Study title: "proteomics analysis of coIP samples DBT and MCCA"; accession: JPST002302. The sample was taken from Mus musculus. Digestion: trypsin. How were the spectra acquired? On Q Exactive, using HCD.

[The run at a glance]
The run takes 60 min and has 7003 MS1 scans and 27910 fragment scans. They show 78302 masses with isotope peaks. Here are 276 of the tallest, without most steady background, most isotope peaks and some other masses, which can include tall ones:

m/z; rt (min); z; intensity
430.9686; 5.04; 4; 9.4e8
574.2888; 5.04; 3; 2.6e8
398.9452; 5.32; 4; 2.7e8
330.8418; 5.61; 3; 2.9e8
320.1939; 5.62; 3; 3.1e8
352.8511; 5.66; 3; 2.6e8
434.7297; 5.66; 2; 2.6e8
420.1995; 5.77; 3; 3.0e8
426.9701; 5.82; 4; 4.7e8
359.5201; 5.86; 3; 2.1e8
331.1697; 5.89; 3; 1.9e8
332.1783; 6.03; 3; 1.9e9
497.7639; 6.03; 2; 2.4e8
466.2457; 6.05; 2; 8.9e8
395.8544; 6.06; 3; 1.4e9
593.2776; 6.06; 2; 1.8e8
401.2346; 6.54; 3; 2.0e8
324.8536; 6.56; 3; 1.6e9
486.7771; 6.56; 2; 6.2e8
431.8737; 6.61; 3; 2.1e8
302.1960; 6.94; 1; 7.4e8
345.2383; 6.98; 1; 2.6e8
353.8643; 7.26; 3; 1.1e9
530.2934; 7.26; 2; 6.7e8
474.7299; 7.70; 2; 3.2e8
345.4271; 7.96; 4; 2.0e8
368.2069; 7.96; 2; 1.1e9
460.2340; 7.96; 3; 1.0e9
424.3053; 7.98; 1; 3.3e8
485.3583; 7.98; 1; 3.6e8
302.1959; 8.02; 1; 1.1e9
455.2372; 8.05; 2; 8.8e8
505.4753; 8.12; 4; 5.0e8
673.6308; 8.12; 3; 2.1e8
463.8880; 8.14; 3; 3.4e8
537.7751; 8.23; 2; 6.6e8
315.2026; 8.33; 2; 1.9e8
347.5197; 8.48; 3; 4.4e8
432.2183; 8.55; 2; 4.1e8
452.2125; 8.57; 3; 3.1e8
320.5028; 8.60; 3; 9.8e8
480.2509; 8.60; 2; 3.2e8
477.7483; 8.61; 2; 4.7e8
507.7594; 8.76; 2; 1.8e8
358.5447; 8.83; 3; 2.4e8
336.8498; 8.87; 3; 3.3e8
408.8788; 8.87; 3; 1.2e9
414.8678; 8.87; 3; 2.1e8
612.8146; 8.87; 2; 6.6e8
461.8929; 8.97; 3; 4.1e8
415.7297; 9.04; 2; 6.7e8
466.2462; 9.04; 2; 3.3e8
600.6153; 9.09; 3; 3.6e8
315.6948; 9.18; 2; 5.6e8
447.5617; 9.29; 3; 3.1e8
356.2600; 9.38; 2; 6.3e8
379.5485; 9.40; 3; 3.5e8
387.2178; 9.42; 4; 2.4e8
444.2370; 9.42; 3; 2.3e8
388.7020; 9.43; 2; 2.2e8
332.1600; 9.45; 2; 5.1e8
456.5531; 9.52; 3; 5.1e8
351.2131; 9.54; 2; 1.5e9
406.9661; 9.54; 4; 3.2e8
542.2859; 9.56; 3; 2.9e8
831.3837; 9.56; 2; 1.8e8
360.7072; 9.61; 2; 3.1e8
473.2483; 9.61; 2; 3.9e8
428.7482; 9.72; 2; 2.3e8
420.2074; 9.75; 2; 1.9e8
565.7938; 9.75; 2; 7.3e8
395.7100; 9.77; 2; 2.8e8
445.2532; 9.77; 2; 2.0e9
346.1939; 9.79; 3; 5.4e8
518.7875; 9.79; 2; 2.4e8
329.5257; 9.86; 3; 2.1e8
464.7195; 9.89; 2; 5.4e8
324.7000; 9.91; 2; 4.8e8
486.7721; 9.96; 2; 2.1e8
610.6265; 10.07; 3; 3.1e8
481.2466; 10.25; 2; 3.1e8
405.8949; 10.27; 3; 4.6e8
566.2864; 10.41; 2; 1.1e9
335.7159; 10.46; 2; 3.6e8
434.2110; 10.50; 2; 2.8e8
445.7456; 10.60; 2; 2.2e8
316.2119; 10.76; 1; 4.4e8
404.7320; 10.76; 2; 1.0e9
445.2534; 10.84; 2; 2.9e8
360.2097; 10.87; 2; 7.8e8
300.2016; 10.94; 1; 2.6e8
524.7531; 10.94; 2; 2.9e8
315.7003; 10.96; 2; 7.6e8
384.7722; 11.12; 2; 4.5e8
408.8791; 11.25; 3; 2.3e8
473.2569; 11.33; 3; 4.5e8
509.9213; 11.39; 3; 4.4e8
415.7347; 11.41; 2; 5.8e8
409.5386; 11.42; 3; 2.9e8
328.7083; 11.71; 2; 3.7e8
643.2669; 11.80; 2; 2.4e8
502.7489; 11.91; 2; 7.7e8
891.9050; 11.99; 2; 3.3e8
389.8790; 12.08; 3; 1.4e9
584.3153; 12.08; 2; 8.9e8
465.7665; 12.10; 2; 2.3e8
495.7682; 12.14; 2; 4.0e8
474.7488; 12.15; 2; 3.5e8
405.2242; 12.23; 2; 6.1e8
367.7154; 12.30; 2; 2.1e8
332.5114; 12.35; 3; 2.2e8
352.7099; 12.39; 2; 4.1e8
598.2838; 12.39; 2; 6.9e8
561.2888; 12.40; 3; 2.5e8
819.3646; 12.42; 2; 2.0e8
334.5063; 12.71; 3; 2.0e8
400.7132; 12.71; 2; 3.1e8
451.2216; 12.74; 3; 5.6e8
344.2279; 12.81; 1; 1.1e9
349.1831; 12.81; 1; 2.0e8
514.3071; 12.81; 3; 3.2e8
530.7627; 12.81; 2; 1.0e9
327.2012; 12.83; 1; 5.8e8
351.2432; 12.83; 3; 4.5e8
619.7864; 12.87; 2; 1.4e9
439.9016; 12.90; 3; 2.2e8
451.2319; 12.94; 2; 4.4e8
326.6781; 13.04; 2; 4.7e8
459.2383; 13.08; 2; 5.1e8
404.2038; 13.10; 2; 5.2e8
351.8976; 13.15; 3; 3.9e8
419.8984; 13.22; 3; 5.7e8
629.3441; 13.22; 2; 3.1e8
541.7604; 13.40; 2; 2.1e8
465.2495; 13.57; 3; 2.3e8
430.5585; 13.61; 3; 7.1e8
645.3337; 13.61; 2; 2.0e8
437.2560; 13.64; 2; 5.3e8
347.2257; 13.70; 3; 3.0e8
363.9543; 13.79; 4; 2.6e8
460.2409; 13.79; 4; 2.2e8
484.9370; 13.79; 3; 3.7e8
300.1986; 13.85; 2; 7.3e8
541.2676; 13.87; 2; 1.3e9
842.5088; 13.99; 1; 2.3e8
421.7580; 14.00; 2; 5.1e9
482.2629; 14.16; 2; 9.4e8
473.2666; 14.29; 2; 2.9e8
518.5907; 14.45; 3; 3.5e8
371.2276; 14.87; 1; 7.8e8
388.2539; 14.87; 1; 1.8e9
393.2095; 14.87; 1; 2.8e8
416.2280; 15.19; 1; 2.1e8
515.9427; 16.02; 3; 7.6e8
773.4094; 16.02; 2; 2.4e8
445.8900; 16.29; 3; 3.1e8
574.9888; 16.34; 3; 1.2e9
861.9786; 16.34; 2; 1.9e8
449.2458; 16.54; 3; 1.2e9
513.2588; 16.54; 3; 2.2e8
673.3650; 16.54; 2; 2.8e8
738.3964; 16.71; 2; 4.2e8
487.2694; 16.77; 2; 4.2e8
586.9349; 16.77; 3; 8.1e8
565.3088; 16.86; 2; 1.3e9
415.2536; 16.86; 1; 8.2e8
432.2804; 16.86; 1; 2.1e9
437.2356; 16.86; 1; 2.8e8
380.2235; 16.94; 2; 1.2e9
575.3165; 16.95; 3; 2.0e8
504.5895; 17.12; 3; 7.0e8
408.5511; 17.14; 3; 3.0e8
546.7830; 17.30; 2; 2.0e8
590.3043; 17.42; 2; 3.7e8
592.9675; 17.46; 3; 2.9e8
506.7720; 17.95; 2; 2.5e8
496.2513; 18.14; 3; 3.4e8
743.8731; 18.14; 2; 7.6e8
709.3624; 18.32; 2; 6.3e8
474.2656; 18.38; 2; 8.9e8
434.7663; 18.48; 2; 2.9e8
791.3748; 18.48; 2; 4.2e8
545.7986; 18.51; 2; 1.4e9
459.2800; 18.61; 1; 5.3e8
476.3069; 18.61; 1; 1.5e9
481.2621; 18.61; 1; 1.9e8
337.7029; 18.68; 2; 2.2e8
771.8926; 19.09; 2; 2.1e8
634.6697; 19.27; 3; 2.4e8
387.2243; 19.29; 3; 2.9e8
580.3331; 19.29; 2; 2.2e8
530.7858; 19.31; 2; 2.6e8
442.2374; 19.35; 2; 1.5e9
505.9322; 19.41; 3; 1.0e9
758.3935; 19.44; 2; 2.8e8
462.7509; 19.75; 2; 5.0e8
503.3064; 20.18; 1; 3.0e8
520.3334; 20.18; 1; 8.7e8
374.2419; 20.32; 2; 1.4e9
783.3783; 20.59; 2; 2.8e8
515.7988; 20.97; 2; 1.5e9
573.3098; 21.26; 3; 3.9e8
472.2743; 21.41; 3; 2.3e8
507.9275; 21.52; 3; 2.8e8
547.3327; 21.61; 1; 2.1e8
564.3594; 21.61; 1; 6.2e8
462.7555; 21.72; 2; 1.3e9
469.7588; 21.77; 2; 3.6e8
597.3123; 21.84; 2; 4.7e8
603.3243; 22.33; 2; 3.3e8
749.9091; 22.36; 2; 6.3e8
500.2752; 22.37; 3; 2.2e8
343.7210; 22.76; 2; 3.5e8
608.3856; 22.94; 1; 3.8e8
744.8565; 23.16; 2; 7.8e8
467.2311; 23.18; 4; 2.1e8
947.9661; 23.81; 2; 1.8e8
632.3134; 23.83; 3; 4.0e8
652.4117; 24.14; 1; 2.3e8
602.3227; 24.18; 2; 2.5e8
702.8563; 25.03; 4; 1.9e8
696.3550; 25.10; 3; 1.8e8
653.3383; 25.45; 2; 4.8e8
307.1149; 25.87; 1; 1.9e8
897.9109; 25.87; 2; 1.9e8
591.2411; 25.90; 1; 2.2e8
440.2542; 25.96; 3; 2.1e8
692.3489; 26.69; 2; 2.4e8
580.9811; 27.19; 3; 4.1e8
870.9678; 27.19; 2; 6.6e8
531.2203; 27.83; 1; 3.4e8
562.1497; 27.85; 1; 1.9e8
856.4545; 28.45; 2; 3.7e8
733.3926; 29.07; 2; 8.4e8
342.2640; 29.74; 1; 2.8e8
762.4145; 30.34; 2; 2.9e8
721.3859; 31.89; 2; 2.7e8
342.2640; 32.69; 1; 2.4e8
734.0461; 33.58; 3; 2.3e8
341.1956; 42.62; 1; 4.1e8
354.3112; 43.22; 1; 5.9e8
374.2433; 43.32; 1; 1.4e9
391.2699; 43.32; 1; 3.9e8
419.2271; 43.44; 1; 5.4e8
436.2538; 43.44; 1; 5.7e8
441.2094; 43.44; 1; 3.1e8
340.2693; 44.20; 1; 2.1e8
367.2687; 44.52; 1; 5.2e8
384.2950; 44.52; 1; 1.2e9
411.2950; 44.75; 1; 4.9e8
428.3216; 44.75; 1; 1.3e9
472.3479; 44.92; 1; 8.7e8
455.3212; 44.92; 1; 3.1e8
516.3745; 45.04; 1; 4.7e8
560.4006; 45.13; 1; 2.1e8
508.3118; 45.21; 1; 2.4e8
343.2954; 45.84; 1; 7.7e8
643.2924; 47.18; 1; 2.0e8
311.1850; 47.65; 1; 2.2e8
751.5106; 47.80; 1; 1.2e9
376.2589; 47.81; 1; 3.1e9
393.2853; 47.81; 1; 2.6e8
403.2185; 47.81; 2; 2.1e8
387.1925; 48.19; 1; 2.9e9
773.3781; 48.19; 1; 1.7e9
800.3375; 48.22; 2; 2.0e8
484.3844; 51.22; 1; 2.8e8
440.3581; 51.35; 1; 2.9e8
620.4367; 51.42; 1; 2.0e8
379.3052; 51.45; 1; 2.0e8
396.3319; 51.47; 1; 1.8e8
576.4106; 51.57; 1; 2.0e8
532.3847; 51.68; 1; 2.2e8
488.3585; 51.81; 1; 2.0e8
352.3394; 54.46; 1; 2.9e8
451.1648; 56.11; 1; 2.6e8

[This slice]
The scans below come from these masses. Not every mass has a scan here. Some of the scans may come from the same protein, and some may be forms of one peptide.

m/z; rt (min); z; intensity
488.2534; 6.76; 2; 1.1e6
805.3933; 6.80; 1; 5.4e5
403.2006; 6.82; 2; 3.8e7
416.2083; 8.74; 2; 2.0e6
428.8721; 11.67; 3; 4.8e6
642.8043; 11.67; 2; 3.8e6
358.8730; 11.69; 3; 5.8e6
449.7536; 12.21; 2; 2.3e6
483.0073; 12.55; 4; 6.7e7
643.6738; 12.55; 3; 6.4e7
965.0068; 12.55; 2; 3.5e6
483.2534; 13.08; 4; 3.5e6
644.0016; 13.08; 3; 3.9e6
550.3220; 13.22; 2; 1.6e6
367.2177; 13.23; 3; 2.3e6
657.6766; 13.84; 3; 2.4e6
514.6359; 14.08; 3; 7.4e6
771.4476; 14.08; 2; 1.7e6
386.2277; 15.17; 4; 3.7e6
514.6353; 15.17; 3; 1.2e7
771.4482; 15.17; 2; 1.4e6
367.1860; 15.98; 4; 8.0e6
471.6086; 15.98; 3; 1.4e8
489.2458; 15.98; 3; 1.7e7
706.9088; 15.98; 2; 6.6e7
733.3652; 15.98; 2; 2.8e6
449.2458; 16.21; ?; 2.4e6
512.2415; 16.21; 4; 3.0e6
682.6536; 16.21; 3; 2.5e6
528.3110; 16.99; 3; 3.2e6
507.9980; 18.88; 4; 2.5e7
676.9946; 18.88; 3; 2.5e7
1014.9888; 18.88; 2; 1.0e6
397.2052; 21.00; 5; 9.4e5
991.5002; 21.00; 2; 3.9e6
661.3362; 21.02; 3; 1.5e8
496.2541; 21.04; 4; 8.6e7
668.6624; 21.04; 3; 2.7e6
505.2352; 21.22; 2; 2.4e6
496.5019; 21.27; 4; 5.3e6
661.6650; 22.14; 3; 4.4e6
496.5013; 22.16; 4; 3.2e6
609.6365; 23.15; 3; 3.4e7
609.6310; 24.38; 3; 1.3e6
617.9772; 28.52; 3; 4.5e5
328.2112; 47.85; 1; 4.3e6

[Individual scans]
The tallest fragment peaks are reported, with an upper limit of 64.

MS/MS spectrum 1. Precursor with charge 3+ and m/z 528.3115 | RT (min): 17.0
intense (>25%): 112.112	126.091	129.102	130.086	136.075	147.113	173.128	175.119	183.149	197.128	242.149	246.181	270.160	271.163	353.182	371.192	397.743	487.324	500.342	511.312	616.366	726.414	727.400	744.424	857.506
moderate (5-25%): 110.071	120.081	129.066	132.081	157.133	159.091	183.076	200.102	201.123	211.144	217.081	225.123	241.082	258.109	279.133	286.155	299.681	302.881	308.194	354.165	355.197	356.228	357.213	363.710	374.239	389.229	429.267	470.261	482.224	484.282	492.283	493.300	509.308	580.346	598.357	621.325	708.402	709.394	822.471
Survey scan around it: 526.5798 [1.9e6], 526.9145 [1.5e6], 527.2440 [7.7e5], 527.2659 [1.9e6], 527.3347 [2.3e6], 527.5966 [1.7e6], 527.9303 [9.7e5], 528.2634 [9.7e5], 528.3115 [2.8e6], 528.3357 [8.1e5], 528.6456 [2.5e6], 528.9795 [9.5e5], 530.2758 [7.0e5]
What each peak is: K(ac)-NH3 immonium 126.091 | y1-H2O 129.102 | y1-NH3 130.086 | y1 147.113 | y2 246.181 | b5^2 299.681 | internal LQE-H2O 353.182 | b6-NH3^2 355.197 | y3-H2O 356.228 | y3-NH3 357.213 | b6^2 363.710 | internal LQE 371.192 | y3 374.239 | internal K[Acetyl]VEA 470.261 | b8^2 484.282 | y4 487.324 | b4-H2O 509.308 | b5-H2O 580.346 | b5 598.357 | y5 616.366 | b6-H2O 708.402 | b6-NH3 709.394 | b6 726.414 | y6-NH3 727.400 | y6 744.424 | b7-NH3 822.471 | y7 857.506
Candidates: {"KK[Acetyl]VEAQLQELQVK": "40%", "K[Acetyl]KVEAQLQELQVK": "40%", "[Acetyl]-KKVEAQLQELQVK": "20%"}
The fragments leave the site open.
Source protein: Myosin-9 (Myh9, Q8VDD5)

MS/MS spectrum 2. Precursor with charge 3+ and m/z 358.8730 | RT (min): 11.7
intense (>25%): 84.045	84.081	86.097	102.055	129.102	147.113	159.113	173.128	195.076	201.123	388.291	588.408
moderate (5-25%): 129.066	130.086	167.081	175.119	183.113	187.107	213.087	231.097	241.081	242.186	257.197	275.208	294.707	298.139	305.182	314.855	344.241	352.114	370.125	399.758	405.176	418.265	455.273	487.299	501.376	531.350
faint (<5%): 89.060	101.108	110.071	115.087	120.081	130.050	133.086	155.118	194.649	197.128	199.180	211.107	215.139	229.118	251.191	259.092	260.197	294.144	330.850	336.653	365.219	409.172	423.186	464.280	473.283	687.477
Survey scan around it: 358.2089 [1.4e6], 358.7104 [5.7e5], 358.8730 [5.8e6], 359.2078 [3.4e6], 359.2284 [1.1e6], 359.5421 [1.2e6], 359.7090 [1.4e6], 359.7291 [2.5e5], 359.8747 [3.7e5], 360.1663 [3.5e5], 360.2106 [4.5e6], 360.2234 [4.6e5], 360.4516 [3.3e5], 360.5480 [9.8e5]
What each peak is: E-H2O immonium 84.045 | K-NH3 immonium 84.081 | L/I immonium 86.097 | K immonium 101.108 | a1 102.055 | y1-H2O 129.102 | y1-NH3 130.086 | y1 147.113 | y3^2 194.649 | a2 231.097 | b2-H2O 241.081 | y4^2 251.191 | y2-H2O 257.197 | b2 259.092 | y2 275.208 | y5^2 294.707 | y6^2 344.241 | b3-H2O 370.125 | y3 388.291 | y7-H2O^2 399.758 | y8-H2O^2 464.280 | y8^2 473.283 | y4 501.376 | y5 588.408 | y6 687.477
Candidates: {"EQ[Deamidated]EVSILKK": "99%"}
Source protein: Myosin-9 (Myh9, Q8VDD5)

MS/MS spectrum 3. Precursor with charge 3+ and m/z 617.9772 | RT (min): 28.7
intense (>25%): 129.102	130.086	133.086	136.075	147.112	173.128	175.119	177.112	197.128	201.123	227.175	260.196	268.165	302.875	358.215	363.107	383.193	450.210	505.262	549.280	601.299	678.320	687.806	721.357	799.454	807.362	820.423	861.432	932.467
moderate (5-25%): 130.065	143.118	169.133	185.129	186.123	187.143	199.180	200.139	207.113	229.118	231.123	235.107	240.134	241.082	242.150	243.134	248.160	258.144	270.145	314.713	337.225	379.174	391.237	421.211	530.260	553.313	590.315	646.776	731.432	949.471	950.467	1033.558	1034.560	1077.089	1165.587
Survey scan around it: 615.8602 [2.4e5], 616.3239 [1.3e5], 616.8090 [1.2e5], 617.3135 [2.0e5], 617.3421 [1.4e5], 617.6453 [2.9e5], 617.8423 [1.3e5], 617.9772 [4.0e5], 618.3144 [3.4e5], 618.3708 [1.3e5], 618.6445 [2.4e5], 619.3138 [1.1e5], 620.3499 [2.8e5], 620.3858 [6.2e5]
What each peak is: y1-H2O 129.102 | y1-NH3 130.086 | y1 147.112 | y2 248.160 | b3 379.174 | b4 450.210 | y4 505.262 | b5 549.280 | b6 678.320 | b7 807.362 | y7 861.432 | y8 932.467
Candidates: {"[Delta:H(2)C(2)]-HSQAVEELADQLEQTK": "85%", "something unlisted": "15%"}
Source protein: Myosin-9 (Myh9, Q8VDD5)

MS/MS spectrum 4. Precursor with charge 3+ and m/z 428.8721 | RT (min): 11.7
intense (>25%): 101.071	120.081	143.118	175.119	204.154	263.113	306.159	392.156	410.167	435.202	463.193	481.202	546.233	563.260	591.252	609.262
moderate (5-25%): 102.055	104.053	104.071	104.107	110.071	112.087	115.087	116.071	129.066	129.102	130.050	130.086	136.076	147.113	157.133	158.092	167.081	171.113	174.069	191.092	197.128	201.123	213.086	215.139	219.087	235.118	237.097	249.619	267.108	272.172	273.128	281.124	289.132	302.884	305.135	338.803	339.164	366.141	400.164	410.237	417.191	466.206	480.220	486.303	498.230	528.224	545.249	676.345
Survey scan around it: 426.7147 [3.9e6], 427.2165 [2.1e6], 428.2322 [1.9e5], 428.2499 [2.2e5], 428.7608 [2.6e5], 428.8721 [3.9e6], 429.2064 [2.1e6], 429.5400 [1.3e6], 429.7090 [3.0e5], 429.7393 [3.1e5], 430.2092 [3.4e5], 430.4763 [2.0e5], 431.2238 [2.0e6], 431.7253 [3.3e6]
What each peak is: Q immonium 101.071 | E immonium 102.055 | M immonium 104.053 | H immonium 110.071 | R-NH3 immonium 112.087 | a1 116.071 | y1-NH3 158.092 | y1 175.119 | b2-H2O 263.113 | internal HE 267.108 | y4-H2O^2 273.128 | b2 281.124 | y2-NH3 289.132 | b5^2 305.135 | y2 306.159 | b3-H2O 392.156 | b3 410.167 | y3-H2O 417.191 | y3 435.202 | b4-H2O 463.193 | internal HEAQ 466.206 | b4 481.202 | y4-H2O 545.249 | y4-NH3 546.233 | y4 563.260 | b5-H2O 591.252 | b5 609.262 | y5 676.345
Candidates: {"[Acetyl]-THEAQIQEMR": "90%"}
Source protein: Myosin-9 (Myh9, Q8VDD5)

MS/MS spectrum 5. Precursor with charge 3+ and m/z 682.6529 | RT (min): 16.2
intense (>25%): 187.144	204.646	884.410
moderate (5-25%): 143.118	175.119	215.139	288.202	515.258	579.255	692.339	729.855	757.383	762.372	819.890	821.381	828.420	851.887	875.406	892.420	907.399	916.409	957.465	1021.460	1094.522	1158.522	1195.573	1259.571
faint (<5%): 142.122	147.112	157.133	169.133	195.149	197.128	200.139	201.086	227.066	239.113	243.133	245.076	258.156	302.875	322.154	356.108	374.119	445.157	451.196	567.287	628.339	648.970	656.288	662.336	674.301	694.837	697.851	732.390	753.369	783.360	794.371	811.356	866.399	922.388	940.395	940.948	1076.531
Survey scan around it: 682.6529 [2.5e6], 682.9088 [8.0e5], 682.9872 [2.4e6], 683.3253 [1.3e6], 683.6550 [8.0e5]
What each peak is: y1 175.119 | a2 187.144 | b2-H2O 197.128 | internal AK 200.139 | internal EA 201.086 | b2 215.139 | internal ED-H2O 227.066 | internal TH 239.113 | internal LE 243.133 | internal ED 245.076 | y2-CH4SO 258.156 | y2 322.154 | internal EDE-H2O 356.108 | internal EDE 374.119 | internal EDEA 445.157 | y3 451.196 | y4-CH4SO 515.258 | y4 579.255 | y5-CH4SO 628.339 | y16^3 648.970 | y5 692.339 | y12-CH4SO^2 697.851 | y12^2 729.855 | y6-CH4SO 757.383 | y13-CH4SO^2 762.372 | y13^2 794.371 | y14-CH4SO^2 819.890 | y6 821.381 | y7-CH4SO 828.420 | y14^2 851.887 | y15-CH4SO^2 884.410 | y7 892.420 | y15-H2O^2 907.399 | y15^2 916.409 | y8-CH4SO 957.465 | y8 1021.460 | y9-CH4SO 1094.522 | y9 1158.522 | y10-CH4SO 1195.573 | y10 1259.571
Candidates: {"TLEDEAKTHEAQ[Deamidated]IQEM[Oxidation]R": "99%"}
Source protein: Myosin-9 (Myh9, Q8VDD5)

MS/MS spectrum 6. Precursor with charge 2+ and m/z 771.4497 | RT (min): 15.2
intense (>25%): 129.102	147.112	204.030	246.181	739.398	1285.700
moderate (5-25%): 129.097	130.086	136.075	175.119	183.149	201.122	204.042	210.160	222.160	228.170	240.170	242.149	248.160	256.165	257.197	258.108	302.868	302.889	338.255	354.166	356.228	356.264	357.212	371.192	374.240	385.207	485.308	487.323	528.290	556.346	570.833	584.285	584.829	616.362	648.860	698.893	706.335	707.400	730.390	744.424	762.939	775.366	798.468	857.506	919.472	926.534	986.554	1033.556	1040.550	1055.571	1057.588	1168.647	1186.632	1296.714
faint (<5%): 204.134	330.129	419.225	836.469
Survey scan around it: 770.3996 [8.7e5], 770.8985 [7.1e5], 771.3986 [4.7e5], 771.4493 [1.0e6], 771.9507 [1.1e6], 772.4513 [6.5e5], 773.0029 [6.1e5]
What each peak is: y1-H2O 129.102 | y1-NH3 130.086 | y1 147.112 | y2-H2O 228.170 | b2-NH3 240.170 | internal LQ 242.149 | y2 246.181 | b2 257.197 | internal QE 258.108 | internal EAQ[Deamidated] 330.129 | b3-H2O 338.255 | y3-H2O 356.228 | b3 356.264 | y3-NH3 357.212 | internal Q[Deamidated]LQ 371.192 | y3 374.240 | b4 485.308 | y4 487.323 | b9^2 528.290 | b5 556.346 | b10^2 584.829 | y5 616.362 | b11^2 648.860 | y12-NH3^2 698.893 | y12^2 707.400 | y6 744.424 | parent-NH3^2 762.939 | b7 798.468 | y7 857.506 | b8 926.534 | y8 986.554 | b9 1055.571 | y9 1057.588 | b10 1168.647 | y10 1186.632 | y11 1285.700 | b11 1296.714
Candidates: {"KKVEAQ[Deamidated]LQELQVK": "99%"}
Source protein: Myosin-9 (Myh9, Q8VDD5)

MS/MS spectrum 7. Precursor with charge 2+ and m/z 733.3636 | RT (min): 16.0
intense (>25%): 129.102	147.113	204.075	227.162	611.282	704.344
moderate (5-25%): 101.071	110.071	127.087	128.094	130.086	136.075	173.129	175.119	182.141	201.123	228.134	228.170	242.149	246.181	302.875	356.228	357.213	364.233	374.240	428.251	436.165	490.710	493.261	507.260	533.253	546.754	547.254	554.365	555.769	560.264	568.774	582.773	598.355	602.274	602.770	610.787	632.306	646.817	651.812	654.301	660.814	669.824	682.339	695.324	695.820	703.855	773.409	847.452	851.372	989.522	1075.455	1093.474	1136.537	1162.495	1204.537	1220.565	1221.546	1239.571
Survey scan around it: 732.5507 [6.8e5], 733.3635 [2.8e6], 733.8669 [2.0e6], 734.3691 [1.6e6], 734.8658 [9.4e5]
Relative to scan 6, this peptide measures about 76.17 Da lighter. The peaks in common include scan 6's y1, y2 and y3. Moved by the same mass, divided by the ion's charge: that scan's b10^2 to 546.754 (b9^2 here).
What each peak is: Q immonium 101.071 | y1-H2O 129.102 | y1-NH3 130.086 | y1 147.113 | b2 228.170 | y2 246.181 | y3-H2O 356.228 | b3 357.213 | y3 374.240 | b4 428.251 | b9^2 546.754 | b9-NH3 1075.455 | y10-NH3 1221.546
Candidates: {"KVEAQLQELQVK with an iron(III) ion in place of three protons (+52.911 Da); the site is not settled": "90%"}
Source protein: Myosin-9 (Myh9, Q8VDD5)

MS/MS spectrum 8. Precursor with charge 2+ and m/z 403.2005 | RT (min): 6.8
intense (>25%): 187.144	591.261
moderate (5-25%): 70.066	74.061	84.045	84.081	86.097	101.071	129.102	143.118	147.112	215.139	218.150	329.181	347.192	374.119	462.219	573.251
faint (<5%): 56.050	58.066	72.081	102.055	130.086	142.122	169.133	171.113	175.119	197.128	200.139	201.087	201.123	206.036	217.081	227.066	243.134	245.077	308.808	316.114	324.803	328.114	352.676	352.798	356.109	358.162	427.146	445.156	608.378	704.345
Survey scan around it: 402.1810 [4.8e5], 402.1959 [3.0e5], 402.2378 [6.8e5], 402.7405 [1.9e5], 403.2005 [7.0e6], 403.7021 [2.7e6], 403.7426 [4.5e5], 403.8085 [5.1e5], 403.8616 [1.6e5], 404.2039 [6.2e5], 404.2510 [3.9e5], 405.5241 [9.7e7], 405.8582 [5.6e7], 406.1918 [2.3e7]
What each peak is: a1 74.061 | E-H2O immonium 84.045 | K-NH3 immonium 84.081 | L/I immonium 86.097 | E immonium 102.055 | y1-H2O 129.102 | y1-NH3 130.086 | y1 147.112 | a2 187.144 | b2-H2O 197.128 | y2-H2O 200.139 | internal EA 201.087 | y2-NH3 201.123 | b2 215.139 | internal ED-CO 217.081 | y2 218.150 | internal ED-H2O 227.066 | internal LE 243.134 | internal ED 245.077 | internal DEA 316.114 | y3-H2O 329.181 | y3 347.192 | y6^2 352.676 | internal EDE-H2O 356.109 | internal LED 358.162 | internal EDE 374.119 | internal EDEA 445.156 | y4 462.219 | y5-H2O 573.251 | y5 591.261 | y6 704.345
Candidates: {"TLEDEAK": "99%"}
Source protein: Myosin-9 (Myh9, Q8VDD5)

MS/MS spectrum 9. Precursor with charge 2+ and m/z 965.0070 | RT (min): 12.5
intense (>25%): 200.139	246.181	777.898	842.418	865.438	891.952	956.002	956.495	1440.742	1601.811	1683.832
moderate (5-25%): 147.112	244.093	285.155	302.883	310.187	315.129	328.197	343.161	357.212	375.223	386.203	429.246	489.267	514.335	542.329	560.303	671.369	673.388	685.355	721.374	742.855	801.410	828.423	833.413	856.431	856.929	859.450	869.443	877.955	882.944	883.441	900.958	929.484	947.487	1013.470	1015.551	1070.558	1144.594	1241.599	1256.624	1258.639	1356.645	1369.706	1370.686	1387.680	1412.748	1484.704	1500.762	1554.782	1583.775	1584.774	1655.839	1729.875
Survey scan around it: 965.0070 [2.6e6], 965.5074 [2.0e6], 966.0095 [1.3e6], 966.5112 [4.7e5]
What each peak is: y1 147.112 | b2 200.139 | internal EN 244.093 | y2 246.181 | b3-H2O 310.187 | internal ANE 315.129 | b3 328.197 | internal NEV 343.161 | y3-H2O 357.212 | y3 375.223 | b4 429.246 | y4 489.267 | a5 514.335 | b5 542.329 | y5 560.303 | b6 671.369 | y6 673.388 | b12^2 685.355 | b14^2 777.898 | y14^2 801.410 | b15-H2O^2 833.413 | b15^2 842.418 | y15-H2O^2 856.431 | y15-NH3^2 856.929 | y8 859.450 | y15^2 865.438 | b16-H2O^2 882.944 | b16-NH3^2 883.441 | b16^2 891.952 | y16^2 929.484 | parent-H2O^2 956.002 | parent-NH3^2 956.495 | y9 1015.551 | b9 1070.558 | y10 1144.594 | y11-NH3 1241.599 | b11 1256.624 | y11 1258.639 | b12 1369.706 | y12 1387.680 | a13 1412.748 | b13 1440.742 | y13 1500.762 | b14 1554.782 | y14-NH3 1584.774 | y14 1601.811 | a15 1655.839 | b15 1683.832 | y15 1729.875
Candidates: {"AKQTLENERGELANEVK": "99%"}
Source protein: Myosin-9 (Myh9, Q8VDD5)

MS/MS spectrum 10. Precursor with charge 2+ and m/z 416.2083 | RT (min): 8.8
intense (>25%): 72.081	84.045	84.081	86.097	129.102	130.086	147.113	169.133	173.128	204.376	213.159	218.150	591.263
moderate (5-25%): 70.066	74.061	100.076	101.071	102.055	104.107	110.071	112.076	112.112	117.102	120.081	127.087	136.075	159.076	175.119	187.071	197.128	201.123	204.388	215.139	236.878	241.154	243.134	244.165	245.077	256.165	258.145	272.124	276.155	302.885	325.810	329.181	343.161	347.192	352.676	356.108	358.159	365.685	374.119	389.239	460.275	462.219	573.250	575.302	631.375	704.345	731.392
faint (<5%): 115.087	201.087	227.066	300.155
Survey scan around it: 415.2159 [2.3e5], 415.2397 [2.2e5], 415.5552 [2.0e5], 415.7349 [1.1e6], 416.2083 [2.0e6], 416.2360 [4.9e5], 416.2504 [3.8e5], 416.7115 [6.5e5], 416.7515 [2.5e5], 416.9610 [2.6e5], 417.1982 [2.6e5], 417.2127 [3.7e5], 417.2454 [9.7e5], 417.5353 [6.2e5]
Compared with scan 8, this peptide measures about 26.02 Da heavier. Recurring here: that scan's y1, y2, y3, y4, y5, y6 and y6^2. Shifted by that mass: scan 8's b2 to 241.154.
What each peak is: T immonium 74.061 | E-H2O immonium 84.045 | K-NH3 immonium 84.081 | L/I immonium 86.097 | a1 100.076 | E immonium 102.055 | y1-H2O 129.102 | y1-NH3 130.086 | y1 147.113 | y2-NH3 201.123 | a2 213.159 | y2 218.150 | b2 241.154 | y3-H2O 329.181 | y3 347.192 | y6^2 352.676 | internal EDE-H2O 356.108 | internal LED 358.159 | internal EDE 374.119 | y4 462.219 | y5-H2O 573.250 | y5 591.263 | y6 704.345
Candidates: {"[Delta:H(2)C(2)]-TLEDEAK": "85%", "something unlisted": "15%"}
Source protein: Myosin-9 (Myh9, Q8VDD5)

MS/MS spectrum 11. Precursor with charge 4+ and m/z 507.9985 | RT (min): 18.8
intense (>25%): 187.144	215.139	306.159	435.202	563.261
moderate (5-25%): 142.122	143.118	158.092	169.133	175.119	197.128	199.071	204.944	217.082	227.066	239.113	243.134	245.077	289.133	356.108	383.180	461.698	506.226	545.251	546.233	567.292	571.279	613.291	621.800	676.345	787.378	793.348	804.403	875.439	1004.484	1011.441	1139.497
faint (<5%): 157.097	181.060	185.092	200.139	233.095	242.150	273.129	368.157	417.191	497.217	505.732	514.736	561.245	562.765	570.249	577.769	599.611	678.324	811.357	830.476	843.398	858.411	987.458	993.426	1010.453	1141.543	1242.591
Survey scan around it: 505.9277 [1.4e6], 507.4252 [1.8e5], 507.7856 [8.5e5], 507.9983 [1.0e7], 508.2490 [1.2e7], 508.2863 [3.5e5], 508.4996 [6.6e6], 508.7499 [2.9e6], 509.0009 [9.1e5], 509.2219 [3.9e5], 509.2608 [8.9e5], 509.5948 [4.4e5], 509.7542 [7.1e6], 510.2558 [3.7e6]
Compared with scan 5, this peptide measures about 16.97 Da lighter. Recurring here: that scan's b2 and y1. Moved by the same mass: that scan's y6 to 804.403, y7 to 875.439, y8 to 1004.484, y9 to 1141.543, y10 to 1242.591.
What each peak is: y1-NH3 158.092 | y1 175.119 | a2 187.144 | b2-H2O 197.128 | internal AK 200.139 | b2 215.139 | internal ED-CO 217.082 | internal ED-H2O 227.066 | internal TH 239.113 | internal QI 242.150 | internal LE 243.134 | internal ED 245.077 | y4-H2O^2 273.129 | y2-NH3 289.133 | y2 306.159 | internal THE 368.157 | y3-H2O 417.191 | y3 435.202 | y4-H2O 545.251 | y4-NH3 546.233 | y9-NH3^2 562.765 | y4 563.261 | y9^2 571.279 | b10^2 577.769 | b11^2 613.291 | y10^2 621.800 | y5 676.345 | b7 787.378 | y6 804.403 | y14^2 843.398 | y7-NH3 858.411 | y7 875.439 | y8-NH3 987.458 | y8 1004.484 | y9 1141.543 | y10 1242.591
Candidates: {"TLEDEAKTHEAQIQEMR": "99%"}
Source protein: Myosin-9 (Myh9, Q8VDD5)

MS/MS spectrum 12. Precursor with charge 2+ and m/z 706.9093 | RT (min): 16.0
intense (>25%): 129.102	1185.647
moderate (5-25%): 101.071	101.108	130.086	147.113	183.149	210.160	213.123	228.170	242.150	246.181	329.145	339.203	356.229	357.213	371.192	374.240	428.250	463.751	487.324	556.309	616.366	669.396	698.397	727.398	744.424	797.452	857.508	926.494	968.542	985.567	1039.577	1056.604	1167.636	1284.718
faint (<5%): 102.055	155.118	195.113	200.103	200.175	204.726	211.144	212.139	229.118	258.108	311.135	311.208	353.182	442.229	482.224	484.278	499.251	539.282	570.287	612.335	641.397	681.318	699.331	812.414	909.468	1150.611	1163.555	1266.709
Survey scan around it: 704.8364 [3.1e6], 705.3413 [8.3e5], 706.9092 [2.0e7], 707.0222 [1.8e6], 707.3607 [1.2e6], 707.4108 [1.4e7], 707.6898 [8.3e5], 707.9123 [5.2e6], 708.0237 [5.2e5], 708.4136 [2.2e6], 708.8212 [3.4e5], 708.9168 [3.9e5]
Relative to scan 7, this peptide measures about 52.91 Da lighter. Shared peaks include scan 7's b2, b3, b4, y1, y2 and y3.
What each peak is: Q immonium 101.071 | a1 101.108 | E immonium 102.055 | y1-H2O 129.102 | y1-NH3 130.086 | y1 147.113 | internal AQ 200.103 | a2 200.175 | b2-H2O 210.160 | b2-NH3 211.144 | b2 228.170 | internal VE 229.118 | internal QL 242.150 | y2 246.181 | internal QE 258.108 | internal EAQ-H2O 311.135 | internal EAQ 329.145 | b3-H2O 339.203 | internal LQE-H2O 353.182 | y3-H2O 356.229 | b3 357.213 | internal LQE 371.192 | y3 374.240 | b4 428.250 | internal EAQL 442.229 | b8^2 463.751 | y8-H2O^2 484.278 | y4 487.324 | internal QLQE 499.251 | b5-NH3 539.282 | b5 556.309 | y5 616.366 | a6 641.397 | b6 669.396 | parent-NH3^2 698.397 | y6-NH3 727.398 | y6 744.424 | b7 797.452 | y7 857.508 | b8-NH3 909.468 | b8 926.494 | y8-NH3 968.542 | y8 985.567 | b9 1039.577 | y9 1056.604 | b10-NH3 1150.611 | b10 1167.636 | y10 1185.647 | b11 1266.709 | y11 1284.718
Candidates: {"KVEAQLQELQVK": "99%"}
Source protein: Myosin-9 (Myh9, Q8VDD5)

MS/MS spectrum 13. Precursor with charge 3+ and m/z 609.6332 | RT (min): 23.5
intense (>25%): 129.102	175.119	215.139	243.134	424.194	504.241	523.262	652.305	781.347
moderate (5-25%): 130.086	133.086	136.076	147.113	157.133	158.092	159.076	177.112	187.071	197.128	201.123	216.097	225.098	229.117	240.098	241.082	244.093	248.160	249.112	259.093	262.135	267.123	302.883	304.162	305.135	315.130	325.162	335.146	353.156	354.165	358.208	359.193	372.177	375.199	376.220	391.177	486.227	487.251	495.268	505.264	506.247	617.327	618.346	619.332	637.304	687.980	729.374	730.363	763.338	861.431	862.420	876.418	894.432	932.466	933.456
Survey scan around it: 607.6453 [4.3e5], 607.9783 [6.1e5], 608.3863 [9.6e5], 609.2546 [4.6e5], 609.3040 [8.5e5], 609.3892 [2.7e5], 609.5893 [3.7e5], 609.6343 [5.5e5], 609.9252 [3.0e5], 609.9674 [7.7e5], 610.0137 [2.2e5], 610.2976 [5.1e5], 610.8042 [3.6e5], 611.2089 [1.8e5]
What each peak is: y1-H2O 129.102 | y1-NH3 130.086 | y1 147.113 | internal AD-CO 159.076 | internal AD 187.071 | internal VE-CO 201.123 | internal EL-CO 215.139 | internal SQ 216.097 | b2 225.098 | internal VE 229.117 | internal EE-H2O 241.082 | internal EL 243.134 | internal DQ 244.093 | y2 248.160 | internal EE 259.093 | b5^2 262.135 | internal ADQ 315.130 | a3 325.162 | b3-H2O 335.146 | b3 353.156 | internal EEL-H2O 354.165 | y3-H2O 358.208 | y3-NH3 359.193 | internal EEL 372.177 | y3 376.220 | b7^2 391.177 | b4 424.194 | y4-H2O 487.251 | a5 495.268 | y4 505.264 | b5 523.262 | y5 618.346 | b6 652.305 | y6-NH3 729.374 | b7-H2O 763.338 | b7 781.347 | y7 861.431 | b8-H2O 876.418 | b8 894.432 | y8 932.466
Candidates: {"HSQAVEELADQLEQTK with an M+1 precursor": "65%", "HSQAVEELADQ[Deamidated]LEQTK": "20%", "something unlisted": "15%"}
A deamidated peptide is hard to tell from a heavier isotope of the unmodified one.
Source protein: Myosin-9 (Myh9, Q8VDD5)

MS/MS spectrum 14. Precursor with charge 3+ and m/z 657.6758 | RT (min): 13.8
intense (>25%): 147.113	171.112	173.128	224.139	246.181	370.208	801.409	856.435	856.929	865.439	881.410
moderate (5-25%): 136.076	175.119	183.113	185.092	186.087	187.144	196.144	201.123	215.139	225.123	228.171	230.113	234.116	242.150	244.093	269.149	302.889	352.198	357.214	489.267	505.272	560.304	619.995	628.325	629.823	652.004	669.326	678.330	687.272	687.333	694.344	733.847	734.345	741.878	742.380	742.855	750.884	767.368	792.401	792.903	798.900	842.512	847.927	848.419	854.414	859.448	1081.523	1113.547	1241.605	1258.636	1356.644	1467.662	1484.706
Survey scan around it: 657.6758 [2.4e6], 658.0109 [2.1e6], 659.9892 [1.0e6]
Compared with scan 9, the neutral mass is about 42.01 Da heavier. Shared peaks include scan 9's y1, y2, y4, y5, y8, y11, y14^2 and y15^2. Moved by the same mass, divided by the ion's charge: that scan's b2 to 242.150, b3 to 370.208, b14^2 to 798.900.
What each peak is: y1 147.113 | internal AN 186.087 | internal TL-CO 187.144 | internal TL 215.139 | b2-H2O 224.139 | b2-NH3 225.123 | y2-H2O 228.171 | internal QT 230.113 | b2 242.150 | internal EN 244.093 | y2 246.181 | b3-H2O 352.198 | y3-H2O 357.214 | b3 370.208 | y4 489.267 | y5 560.304 | y11^2 629.823 | parent-NH3^3 652.004 | y12^2 694.344 | b13^2 741.878 | b13^2 13C 742.380 | y13^2 750.884 | y14-H2O^2 792.401 | y14-NH3^2 792.903 | b14^2 798.900 | y14^2 801.409 | b15-H2O^2 854.414 | y15-H2O^2 856.435 | y15-NH3^2 856.929 | y8 859.448 | y15^2 865.439 | y11-NH3 1241.605 | y11 1258.636
Candidates: {"AK[Acetyl]QTLENERGELANEVK": "60%", "[Acetyl]-AKQTLENERGELANEVK": "40%"}
The fragments leave the site open.
Source protein: Myosin-9 (Myh9, Q8VDD5)

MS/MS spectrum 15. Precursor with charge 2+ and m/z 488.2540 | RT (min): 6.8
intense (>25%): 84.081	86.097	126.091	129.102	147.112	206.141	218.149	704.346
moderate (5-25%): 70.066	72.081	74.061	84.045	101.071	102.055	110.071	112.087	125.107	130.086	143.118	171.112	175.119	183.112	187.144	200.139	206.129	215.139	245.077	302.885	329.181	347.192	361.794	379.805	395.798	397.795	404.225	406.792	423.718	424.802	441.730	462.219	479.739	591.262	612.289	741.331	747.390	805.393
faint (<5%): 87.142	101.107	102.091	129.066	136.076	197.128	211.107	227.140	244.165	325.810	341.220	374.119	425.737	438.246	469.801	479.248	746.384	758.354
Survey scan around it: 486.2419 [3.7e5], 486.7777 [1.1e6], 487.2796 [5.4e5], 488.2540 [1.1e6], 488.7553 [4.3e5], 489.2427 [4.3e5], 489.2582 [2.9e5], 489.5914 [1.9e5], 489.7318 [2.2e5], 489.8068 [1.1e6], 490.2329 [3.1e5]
Relative to scan 8, the neutral mass is about 170.11 Da heavier. Shared peaks include that scan's y1, y2, y3, y4, y5 and y6.
What each peak is: T immonium 74.061 | E-H2O immonium 84.045 | K-NH3 immonium 84.081 | L/I immonium 86.097 | K immonium 101.107 | E immonium 102.055 | y1-H2O 129.102 | y1-NH3 130.086 | a1 143.118 | y1 147.112 | b1 171.112 | y2-H2O 200.139 | y2 218.149 | a2 244.165 | y3-H2O 329.181 | y3 347.192 | internal EDE 374.119 | y4 462.219 | parent-H2O^2 479.248 | parent-NH3^2 479.739 | y5 591.262 | b5-NH3 612.289 | y6 704.346 | b6-NH3 741.331 | b6 758.354 | y7 805.393
Candidates: {"[Acetyl]-KTLEDEAK": "98%"}
Source protein: Myosin-9 (Myh9, Q8VDD5)

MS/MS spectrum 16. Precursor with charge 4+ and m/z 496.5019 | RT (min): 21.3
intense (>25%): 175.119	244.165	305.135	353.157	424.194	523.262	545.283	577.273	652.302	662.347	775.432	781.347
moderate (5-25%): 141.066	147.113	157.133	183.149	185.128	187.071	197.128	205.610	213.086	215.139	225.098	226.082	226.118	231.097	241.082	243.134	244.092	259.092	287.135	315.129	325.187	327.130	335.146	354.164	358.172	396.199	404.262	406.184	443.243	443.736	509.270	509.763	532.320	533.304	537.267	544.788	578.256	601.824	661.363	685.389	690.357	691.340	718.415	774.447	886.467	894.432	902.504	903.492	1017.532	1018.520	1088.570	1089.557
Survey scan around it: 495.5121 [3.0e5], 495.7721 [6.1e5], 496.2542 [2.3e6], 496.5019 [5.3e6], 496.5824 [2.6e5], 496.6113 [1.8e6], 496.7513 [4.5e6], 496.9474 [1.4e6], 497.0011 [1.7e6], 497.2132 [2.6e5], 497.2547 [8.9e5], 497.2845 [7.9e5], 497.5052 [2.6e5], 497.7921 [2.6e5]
What each peak is: internal LA-CO 157.133 | y1 175.119 | internal LA 185.128 | internal AD 187.071 | internal Q[Deamidated]T-H2O 213.086 | internal EL-CO 215.139 | b2 225.098 | internal Q[Deamidated]T 231.097 | internal EE-H2O 241.082 | internal EL 243.134 | internal DQ 244.092 | internal EE 259.092 | internal SQA 287.135 | internal ADQ 315.129 | b3-H2O 335.146 | b3 353.157 | a4 396.199 | y3 404.262 | b4-H2O 406.184 | b4 424.194 | y7-H2O^2 443.243 | y7-NH3^2 443.736 | y8^2 509.763 | b5 523.262 | y4 533.304 | y9^2 545.283 | y10^2 601.824 | b6 652.302 | y5 662.347 | y6 775.432 | b7 781.347 | y7-NH3 886.467 | b8 894.432 | y7 903.492 | y8 1018.520 | y9 1089.557
Candidates: {"HSQAVEELADQLEQ[Deamidated]TKR": "95%"}
Source protein: Myosin-9 (Myh9, Q8VDD5)

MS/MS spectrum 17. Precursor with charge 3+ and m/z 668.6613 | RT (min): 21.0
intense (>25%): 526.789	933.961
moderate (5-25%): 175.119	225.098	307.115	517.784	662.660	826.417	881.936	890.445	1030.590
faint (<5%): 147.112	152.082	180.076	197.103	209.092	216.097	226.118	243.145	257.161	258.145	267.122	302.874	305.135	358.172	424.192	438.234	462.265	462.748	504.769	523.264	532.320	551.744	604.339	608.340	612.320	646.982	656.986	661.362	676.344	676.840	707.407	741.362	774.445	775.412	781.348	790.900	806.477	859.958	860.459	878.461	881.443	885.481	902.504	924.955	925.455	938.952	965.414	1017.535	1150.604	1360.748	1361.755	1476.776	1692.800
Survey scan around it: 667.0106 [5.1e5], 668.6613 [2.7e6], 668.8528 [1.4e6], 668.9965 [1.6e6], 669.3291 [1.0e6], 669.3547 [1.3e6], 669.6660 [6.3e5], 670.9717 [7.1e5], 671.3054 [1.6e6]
What each peak is: no ion series assigned
Candidates: unidentified

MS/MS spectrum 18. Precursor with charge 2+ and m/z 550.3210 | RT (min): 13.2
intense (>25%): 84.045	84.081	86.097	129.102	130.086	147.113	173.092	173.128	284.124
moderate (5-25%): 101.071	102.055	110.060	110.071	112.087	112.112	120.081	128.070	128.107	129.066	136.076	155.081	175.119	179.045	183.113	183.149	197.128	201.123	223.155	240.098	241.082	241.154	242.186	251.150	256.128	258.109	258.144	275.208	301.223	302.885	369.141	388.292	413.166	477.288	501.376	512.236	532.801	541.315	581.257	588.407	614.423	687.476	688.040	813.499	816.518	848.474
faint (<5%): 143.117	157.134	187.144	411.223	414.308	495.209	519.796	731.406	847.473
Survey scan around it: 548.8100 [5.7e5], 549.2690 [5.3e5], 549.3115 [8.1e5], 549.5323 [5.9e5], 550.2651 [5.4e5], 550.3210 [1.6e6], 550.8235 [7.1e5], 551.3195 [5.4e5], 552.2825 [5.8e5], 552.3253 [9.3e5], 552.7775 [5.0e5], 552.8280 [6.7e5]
Compared with scan 2, this peptide measures about 25.03 Da heavier. The peaks in common include scan 2's y1, y2, y3, y4, y5 and y6. Moved by the same mass: that scan's b2 to 284.124.
What each peak is: E-H2O immonium 84.045 | K-NH3 immonium 84.081 | L/I immonium 86.097 | Q immonium 101.071 | E immonium 102.055 | a1 128.070 | y1-H2O 129.102 | y1-NH3 130.086 | y1 147.113 | a2 256.128 | y2 275.208 | b2 284.124 | y3 388.292 | b3 413.166 | b4-NH3 495.209 | y4 501.376 | b4 512.236 | parent-H2O^2 541.315 | b5-H2O 581.257 | y5 588.407 | y6 687.476 | y7 816.518
Candidates: {"[Delta:H(2)C(2)]-EQEVSILKK": "90%"}
Source protein: Myosin-9 (Myh9, Q8VDD5)

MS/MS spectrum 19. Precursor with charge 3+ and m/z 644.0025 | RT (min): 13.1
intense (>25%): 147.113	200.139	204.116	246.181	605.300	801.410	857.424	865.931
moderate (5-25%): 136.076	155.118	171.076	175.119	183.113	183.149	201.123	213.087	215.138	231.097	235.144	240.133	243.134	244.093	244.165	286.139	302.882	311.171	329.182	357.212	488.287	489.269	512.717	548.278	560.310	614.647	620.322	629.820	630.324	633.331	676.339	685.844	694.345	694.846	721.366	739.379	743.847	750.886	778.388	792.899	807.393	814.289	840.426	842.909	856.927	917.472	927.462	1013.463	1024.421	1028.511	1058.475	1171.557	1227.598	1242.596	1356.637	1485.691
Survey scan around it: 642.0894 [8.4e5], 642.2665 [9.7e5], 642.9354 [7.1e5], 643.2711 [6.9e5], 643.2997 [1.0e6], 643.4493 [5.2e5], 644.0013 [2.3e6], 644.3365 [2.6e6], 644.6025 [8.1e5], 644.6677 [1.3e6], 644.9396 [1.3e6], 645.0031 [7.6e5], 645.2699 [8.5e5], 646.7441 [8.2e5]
Compared with scan 9, the neutral mass is about 0.99 Da heavier. Shared peaks include scan 9's b2, y1, y2, y4 and y14^2. Moved by the same mass, divided by the ion's charge: scan 9's b3 to 329.182, b12^2 to 685.844, b14^2 to 778.388, b15^2 to 842.909, y15^2 to 865.931.
What each peak is: y1 147.113 | b2-NH3 183.113 | b2 200.139 | internal Q[Deamidated]T-H2O 213.087 | internal TL 215.138 | internal Q[Deamidated]T 231.097 | internal LE 243.134 | internal EN 244.093 | y2 246.181 | b3-H2O 311.171 | b3 329.182 | y3-H2O 357.212 | y4 489.269 | y16^3 620.322 | y11^2 629.820 | y11^2 13C 630.324 | b12^2 685.844 | y12^2 694.345 | y12^2 13C 694.846 | b13^2 721.366 | y13^2 750.886 | b14^2 778.388 | y14-NH3^2 792.899 | y14^2 801.410 | b15^2 842.909 | y15-H2O^2 856.927 | y15-NH3^2 857.424 | y15^2 865.931
Candidates: {"AKQ[Deamidated]TLENERGELANEVK": "99%"}
Source protein: Myosin-9 (Myh9, Q8VDD5)

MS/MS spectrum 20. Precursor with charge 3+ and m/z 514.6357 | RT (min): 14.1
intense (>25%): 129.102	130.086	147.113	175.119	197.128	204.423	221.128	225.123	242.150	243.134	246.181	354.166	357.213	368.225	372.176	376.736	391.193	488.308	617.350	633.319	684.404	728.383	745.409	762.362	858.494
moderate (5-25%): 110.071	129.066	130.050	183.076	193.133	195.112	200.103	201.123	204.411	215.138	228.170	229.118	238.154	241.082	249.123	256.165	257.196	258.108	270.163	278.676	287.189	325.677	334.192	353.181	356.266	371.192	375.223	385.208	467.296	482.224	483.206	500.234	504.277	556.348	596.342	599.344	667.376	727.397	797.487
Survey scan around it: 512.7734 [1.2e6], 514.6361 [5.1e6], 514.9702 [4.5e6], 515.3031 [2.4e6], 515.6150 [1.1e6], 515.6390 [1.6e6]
Same neutral mass as scan 6, at another charge. A modification may sit on another residue here, which would move the fragments between the two sites. The peaks in common include scan 6's b2, b3, b5, y1 and y2.
What each peak is: b2^2 129.102 | y1-NH3 130.086 | y1 147.113 | internal AQ 200.103 | internal VE-CO 201.123 | internal EL-CO 215.138 | internal EL-H2O 225.123 | y2-H2O 228.170 | internal VE 229.118 | internal QL 242.150 | internal EL 243.134 | y2 246.181 | b2 257.196 | internal QE 258.108 | b5-NH3^2 270.163 | b5^2 278.676 | b6-NH3^2 334.192 | internal LQE-H2O 353.181 | internal ELQ[Deamidated]-H2O 354.166 | b3 356.266 | y3-H2O 357.213 | internal LQE 371.192 | internal ELQ[Deamidated] 372.176 | y3 375.223 | b4-H2O 467.296 | y4 488.308 | internal QELQ[Deamidated] 500.234 | b5 556.348 | y5-H2O 599.344 | y5 617.350 | b6-NH3 667.376 | b6 684.404 | y6-H2O 727.397 | y6-NH3 728.383 | y6 745.409 | b7 797.487 | y7 858.494
Candidates: {"KKVEAQLQELQ[Deamidated]VK": "99%"}
Source protein: Myosin-9 (Myh9, Q8VDD5)

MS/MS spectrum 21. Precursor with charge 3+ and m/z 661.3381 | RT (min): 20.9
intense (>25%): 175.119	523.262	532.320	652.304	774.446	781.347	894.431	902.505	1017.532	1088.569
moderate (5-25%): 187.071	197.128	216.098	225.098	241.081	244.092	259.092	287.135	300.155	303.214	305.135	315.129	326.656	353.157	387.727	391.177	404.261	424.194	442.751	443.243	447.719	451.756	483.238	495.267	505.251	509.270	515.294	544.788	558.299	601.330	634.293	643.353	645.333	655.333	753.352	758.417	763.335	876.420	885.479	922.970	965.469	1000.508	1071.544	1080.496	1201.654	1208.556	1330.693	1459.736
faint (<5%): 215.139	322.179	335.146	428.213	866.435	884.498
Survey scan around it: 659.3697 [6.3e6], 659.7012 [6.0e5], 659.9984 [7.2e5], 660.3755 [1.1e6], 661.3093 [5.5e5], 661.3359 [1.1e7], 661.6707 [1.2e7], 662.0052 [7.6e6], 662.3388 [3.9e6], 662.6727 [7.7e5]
Compared with scan 16, the neutral mass is about 0.99 Da lighter. Recurring here: that scan's b3, b4, b5, b6, b7, b8, y1 and y3. Shifted by that mass, divided by the ion's charge: scan 16's y4 to 532.320, y6 to 774.446, y7 to 902.505, y8 to 1017.532, y8^2 to 509.270.
What each peak is: y1 175.119 | internal AD 187.071 | internal SQ 216.098 | b2 225.098 | internal EE-H2O 241.081 | internal DQ 244.092 | internal EE 259.092 | internal SQA 287.135 | internal AVE 300.155 | y2 303.214 | internal ADQ 315.129 | y5-H2O^2 322.179 | b6^2 326.656 | b3-H2O 335.146 | b3 353.157 | y6^2 387.727 | b7^2 391.177 | y3 404.261 | b4 424.194 | internal QAVE 428.213 | y7-H2O^2 442.751 | y7-NH3^2 443.243 | b8^2 447.719 | y7^2 451.756 | b9^2 483.238 | a5 495.267 | b5-H2O 505.251 | y8^2 509.270 | y4-NH3 515.294 | b5 523.262 | y4 532.320 | y9^2 544.788 | y10^2 601.330 | b6-H2O 634.293 | y5-H2O 643.353 | b6 652.304 | parent-H2O^3 655.333 | a7 753.352 | b7-H2O 763.335 | y6 774.446 | b7 781.347 | a8 866.435 | b8-H2O 876.420 | y7-H2O 884.498 | y7-NH3 885.479 | b8 894.431 | y7 902.505 | y16^2 922.970 | b9 965.469 | y8-NH3 1000.508 | y8 1017.532 | y9-NH3 1071.544 | b10 1080.496 | y9 1088.569 | y10 1201.654 | b11 1208.556 | y11 1330.693 | y12 1459.736
Candidates: {"HSQAVEELADQLEQTKR": "99%"}
Source protein: Myosin-9 (Myh9, Q8VDD5)

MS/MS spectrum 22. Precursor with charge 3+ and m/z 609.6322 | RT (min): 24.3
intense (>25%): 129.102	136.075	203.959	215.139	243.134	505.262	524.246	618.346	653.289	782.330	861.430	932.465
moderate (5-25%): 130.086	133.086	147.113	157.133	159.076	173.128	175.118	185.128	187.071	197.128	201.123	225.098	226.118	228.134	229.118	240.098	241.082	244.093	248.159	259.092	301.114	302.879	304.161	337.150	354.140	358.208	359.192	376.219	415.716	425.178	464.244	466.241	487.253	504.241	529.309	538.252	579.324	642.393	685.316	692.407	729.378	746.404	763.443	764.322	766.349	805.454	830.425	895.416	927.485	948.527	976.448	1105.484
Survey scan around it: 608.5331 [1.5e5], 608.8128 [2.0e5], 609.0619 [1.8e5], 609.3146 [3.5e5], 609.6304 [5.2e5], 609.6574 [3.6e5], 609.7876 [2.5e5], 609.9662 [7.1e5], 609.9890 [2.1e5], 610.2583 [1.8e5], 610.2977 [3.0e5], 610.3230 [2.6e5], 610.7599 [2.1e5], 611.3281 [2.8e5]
Against scan 3, this peptide measures about 25.04 Da lighter. Shared peaks include that scan's y1, y2, y4, y7 and y8. Shifted by that mass: that scan's b3 to 354.140, b4 to 425.178, b5 to 524.246, b6 to 653.289, b7 to 782.330.
What each peak is: y1-H2O 129.102 | y1-NH3 130.086 | y1 147.113 | b2 225.098 | y2 248.159 | b3 354.140 | y3-H2O 358.208 | y3-NH3 359.192 | y3 376.219 | b4 425.178 | y4-H2O 487.253 | y4 505.262 | b5 524.246 | y5 618.346 | b6 653.289 | y6-NH3 729.378 | y6 746.404 | b7-H2O 764.322 | b7 782.330 | y7 861.430 | b8 895.416 | y8 932.465
Candidates: {"HSQ[Deamidated]AVEELADQLEQTK": "99%"}
Source protein: Myosin-9 (Myh9, Q8VDD5)

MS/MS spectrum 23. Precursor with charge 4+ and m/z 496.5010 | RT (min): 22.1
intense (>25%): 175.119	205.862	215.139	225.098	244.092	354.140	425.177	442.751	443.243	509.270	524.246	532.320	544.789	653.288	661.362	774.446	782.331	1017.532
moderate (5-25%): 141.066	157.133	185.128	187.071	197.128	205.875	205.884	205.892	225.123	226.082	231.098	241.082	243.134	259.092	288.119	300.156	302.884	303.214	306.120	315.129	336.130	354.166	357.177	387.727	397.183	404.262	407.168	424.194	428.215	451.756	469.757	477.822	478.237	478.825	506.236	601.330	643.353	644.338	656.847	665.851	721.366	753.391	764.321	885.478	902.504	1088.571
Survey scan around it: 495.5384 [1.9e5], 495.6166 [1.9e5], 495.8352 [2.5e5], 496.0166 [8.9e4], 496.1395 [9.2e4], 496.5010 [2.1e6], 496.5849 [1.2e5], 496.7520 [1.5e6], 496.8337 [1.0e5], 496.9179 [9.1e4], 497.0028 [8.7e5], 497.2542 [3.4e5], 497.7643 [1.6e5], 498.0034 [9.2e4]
The same precursor as scan 16. A modification may sit on another residue here, which would move the fragments between the two sites. The peaks in common include scan 16's b2, y1 and y3.
What each peak is: internal LA-CO 157.133 | y1 175.119 | internal LA 185.128 | internal AD 187.071 | internal EL-CO 215.139 | b2 225.098 | internal EL-H2O 225.123 | internal EE-CO 231.098 | internal EE-H2O 241.082 | internal EL 243.134 | internal DQ 244.092 | internal EE 259.092 | internal SQ[Deamidated]A 288.119 | internal Q[Deamidated]AV 300.156 | y2 303.214 | internal ADQ 315.129 | b3-H2O 336.130 | b3 354.140 | internal DQL 357.177 | y6^2 387.727 | a4 397.183 | y3 404.262 | b4-H2O 407.168 | b4 425.177 | internal LADQ 428.215 | y7-H2O^2 442.751 | y7-NH3^2 443.243 | y7^2 451.756 | b5-H2O 506.236 | y8^2 509.270 | b5 524.246 | y4 532.320 | y9^2 544.789 | y10^2 601.330 | y5-H2O 643.353 | y5-NH3 644.338 | b6 653.288 | y11-H2O^2 656.847 | y5 661.362 | y11^2 665.851 | y12-H2O^2 721.366 | b7-H2O 764.321 | y6 774.446 | b7 782.331 | y7-NH3 885.478 | y7 902.504 | y8 1017.532 | y9 1088.571
Candidates: {"HSQ[Deamidated]AVEELADQLEQTKR": "98%"}
Source protein: Myosin-9 (Myh9, Q8VDD5)

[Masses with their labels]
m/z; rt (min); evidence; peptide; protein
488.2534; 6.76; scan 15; [Acetyl]-KTLEDEAK; Myh9
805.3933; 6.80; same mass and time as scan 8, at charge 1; TLEDEAK; Myh9
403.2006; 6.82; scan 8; TLEDEAK; Myh9
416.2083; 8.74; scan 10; [Delta:H(2)C(2)]-TLEDEAK; Myh9
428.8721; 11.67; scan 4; [Acetyl]-THEAQIQEMR; Myh9
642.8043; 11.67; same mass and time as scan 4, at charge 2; [Acetyl]-THEAQIQEMR; Myh9
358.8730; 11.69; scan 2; EQ[Deamidated]EVSILKK; Myh9
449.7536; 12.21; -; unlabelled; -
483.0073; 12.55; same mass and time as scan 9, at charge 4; AKQTLENERGELANEVK; Myh9
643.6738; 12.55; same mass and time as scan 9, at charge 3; AKQTLENERGELANEVK; Myh9
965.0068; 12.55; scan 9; AKQTLENERGELANEVK; Myh9
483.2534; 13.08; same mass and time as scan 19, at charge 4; AKQ[Deamidated]TLENERGELANEVK; Myh9
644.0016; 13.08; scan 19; AKQ[Deamidated]TLENERGELANEVK; Myh9
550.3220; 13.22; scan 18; [Delta:H(2)C(2)]-EQEVSILKK; Myh9
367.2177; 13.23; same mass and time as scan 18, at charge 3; [Delta:H(2)C(2)]-EQEVSILKK; Myh9
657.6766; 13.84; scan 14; AK[Acetyl]QTLENERGELANEVK (site uncertain); Myh9
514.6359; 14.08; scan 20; KKVEAQLQELQ[Deamidated]VK; Myh9
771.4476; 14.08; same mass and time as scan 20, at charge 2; KKVEAQLQELQ[Deamidated]VK; Myh9
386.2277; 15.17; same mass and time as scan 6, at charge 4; KKVEAQ[Deamidated]LQELQVK; Myh9
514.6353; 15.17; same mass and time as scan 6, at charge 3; KKVEAQ[Deamidated]LQELQVK; Myh9
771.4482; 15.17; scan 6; KKVEAQ[Deamidated]LQELQVK; Myh9
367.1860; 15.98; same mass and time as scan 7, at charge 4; KVEAQLQELQVK, carrying an iron(III) ion in place of three protons (+52.911 Da) at an undetermined site; Myh9
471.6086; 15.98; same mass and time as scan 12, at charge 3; KVEAQLQELQVK; Myh9
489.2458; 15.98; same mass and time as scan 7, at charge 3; KVEAQLQELQVK and an iron(III) ion in place of three protons (+52.911 Da), position not fixed by the fragments; Myh9
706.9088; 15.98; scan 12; KVEAQLQELQVK; Myh9
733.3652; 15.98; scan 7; KVEAQLQELQVK plus an iron(III) ion in place of three protons (+52.911 Da), site not determined; Myh9
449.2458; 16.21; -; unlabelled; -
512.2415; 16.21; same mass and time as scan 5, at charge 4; TLEDEAKTHEAQ[Deamidated]IQEM[Oxidation]R; Myh9
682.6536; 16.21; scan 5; TLEDEAKTHEAQ[Deamidated]IQEM[Oxidation]R; Myh9
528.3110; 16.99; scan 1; KK[Acetyl]VEAQLQELQVK (site uncertain); Myh9
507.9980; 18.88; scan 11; TLEDEAKTHEAQIQEMR; Myh9
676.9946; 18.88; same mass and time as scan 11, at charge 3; TLEDEAKTHEAQIQEMR; Myh9
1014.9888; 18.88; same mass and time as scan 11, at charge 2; TLEDEAKTHEAQIQEMR; Myh9
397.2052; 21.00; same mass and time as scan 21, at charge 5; HSQAVEELADQLEQTKR; Myh9
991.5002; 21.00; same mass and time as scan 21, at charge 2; HSQAVEELADQLEQTKR; Myh9
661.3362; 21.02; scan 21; HSQAVEELADQLEQTKR; Myh9
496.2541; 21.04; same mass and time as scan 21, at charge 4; HSQAVEELADQLEQTKR; Myh9
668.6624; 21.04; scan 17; unlabelled; -
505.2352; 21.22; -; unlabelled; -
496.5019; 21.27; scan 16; HSQAVEELADQLEQ[Deamidated]TKR; Myh9
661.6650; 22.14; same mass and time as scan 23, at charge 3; HSQ[Deamidated]AVEELADQLEQTKR; Myh9
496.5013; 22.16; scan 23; HSQ[Deamidated]AVEELADQLEQTKR; Myh9
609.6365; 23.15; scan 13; HSQAVEELADQLEQTK with an M+1 precursor (uncertain); Myh9
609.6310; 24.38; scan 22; HSQ[Deamidated]AVEELADQLEQTK; Myh9
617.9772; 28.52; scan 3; [Delta:H(2)C(2)]-HSQAVEELADQLEQTK; Myh9
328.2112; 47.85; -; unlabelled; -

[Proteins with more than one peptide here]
- Scans 1, 2, 3, 4, 5, 6, 7, 8, 9, 10, 11, 12, 13, 14, 15, 16, 18, 19, 20, 21, 22 and 23: 10 peptides of Myosin-9 (Myh9, Q8VDD5). These scans cover residues 1166-1191, 1194-1210, 1218-1234 and 1248-1260 of its 1960 residues.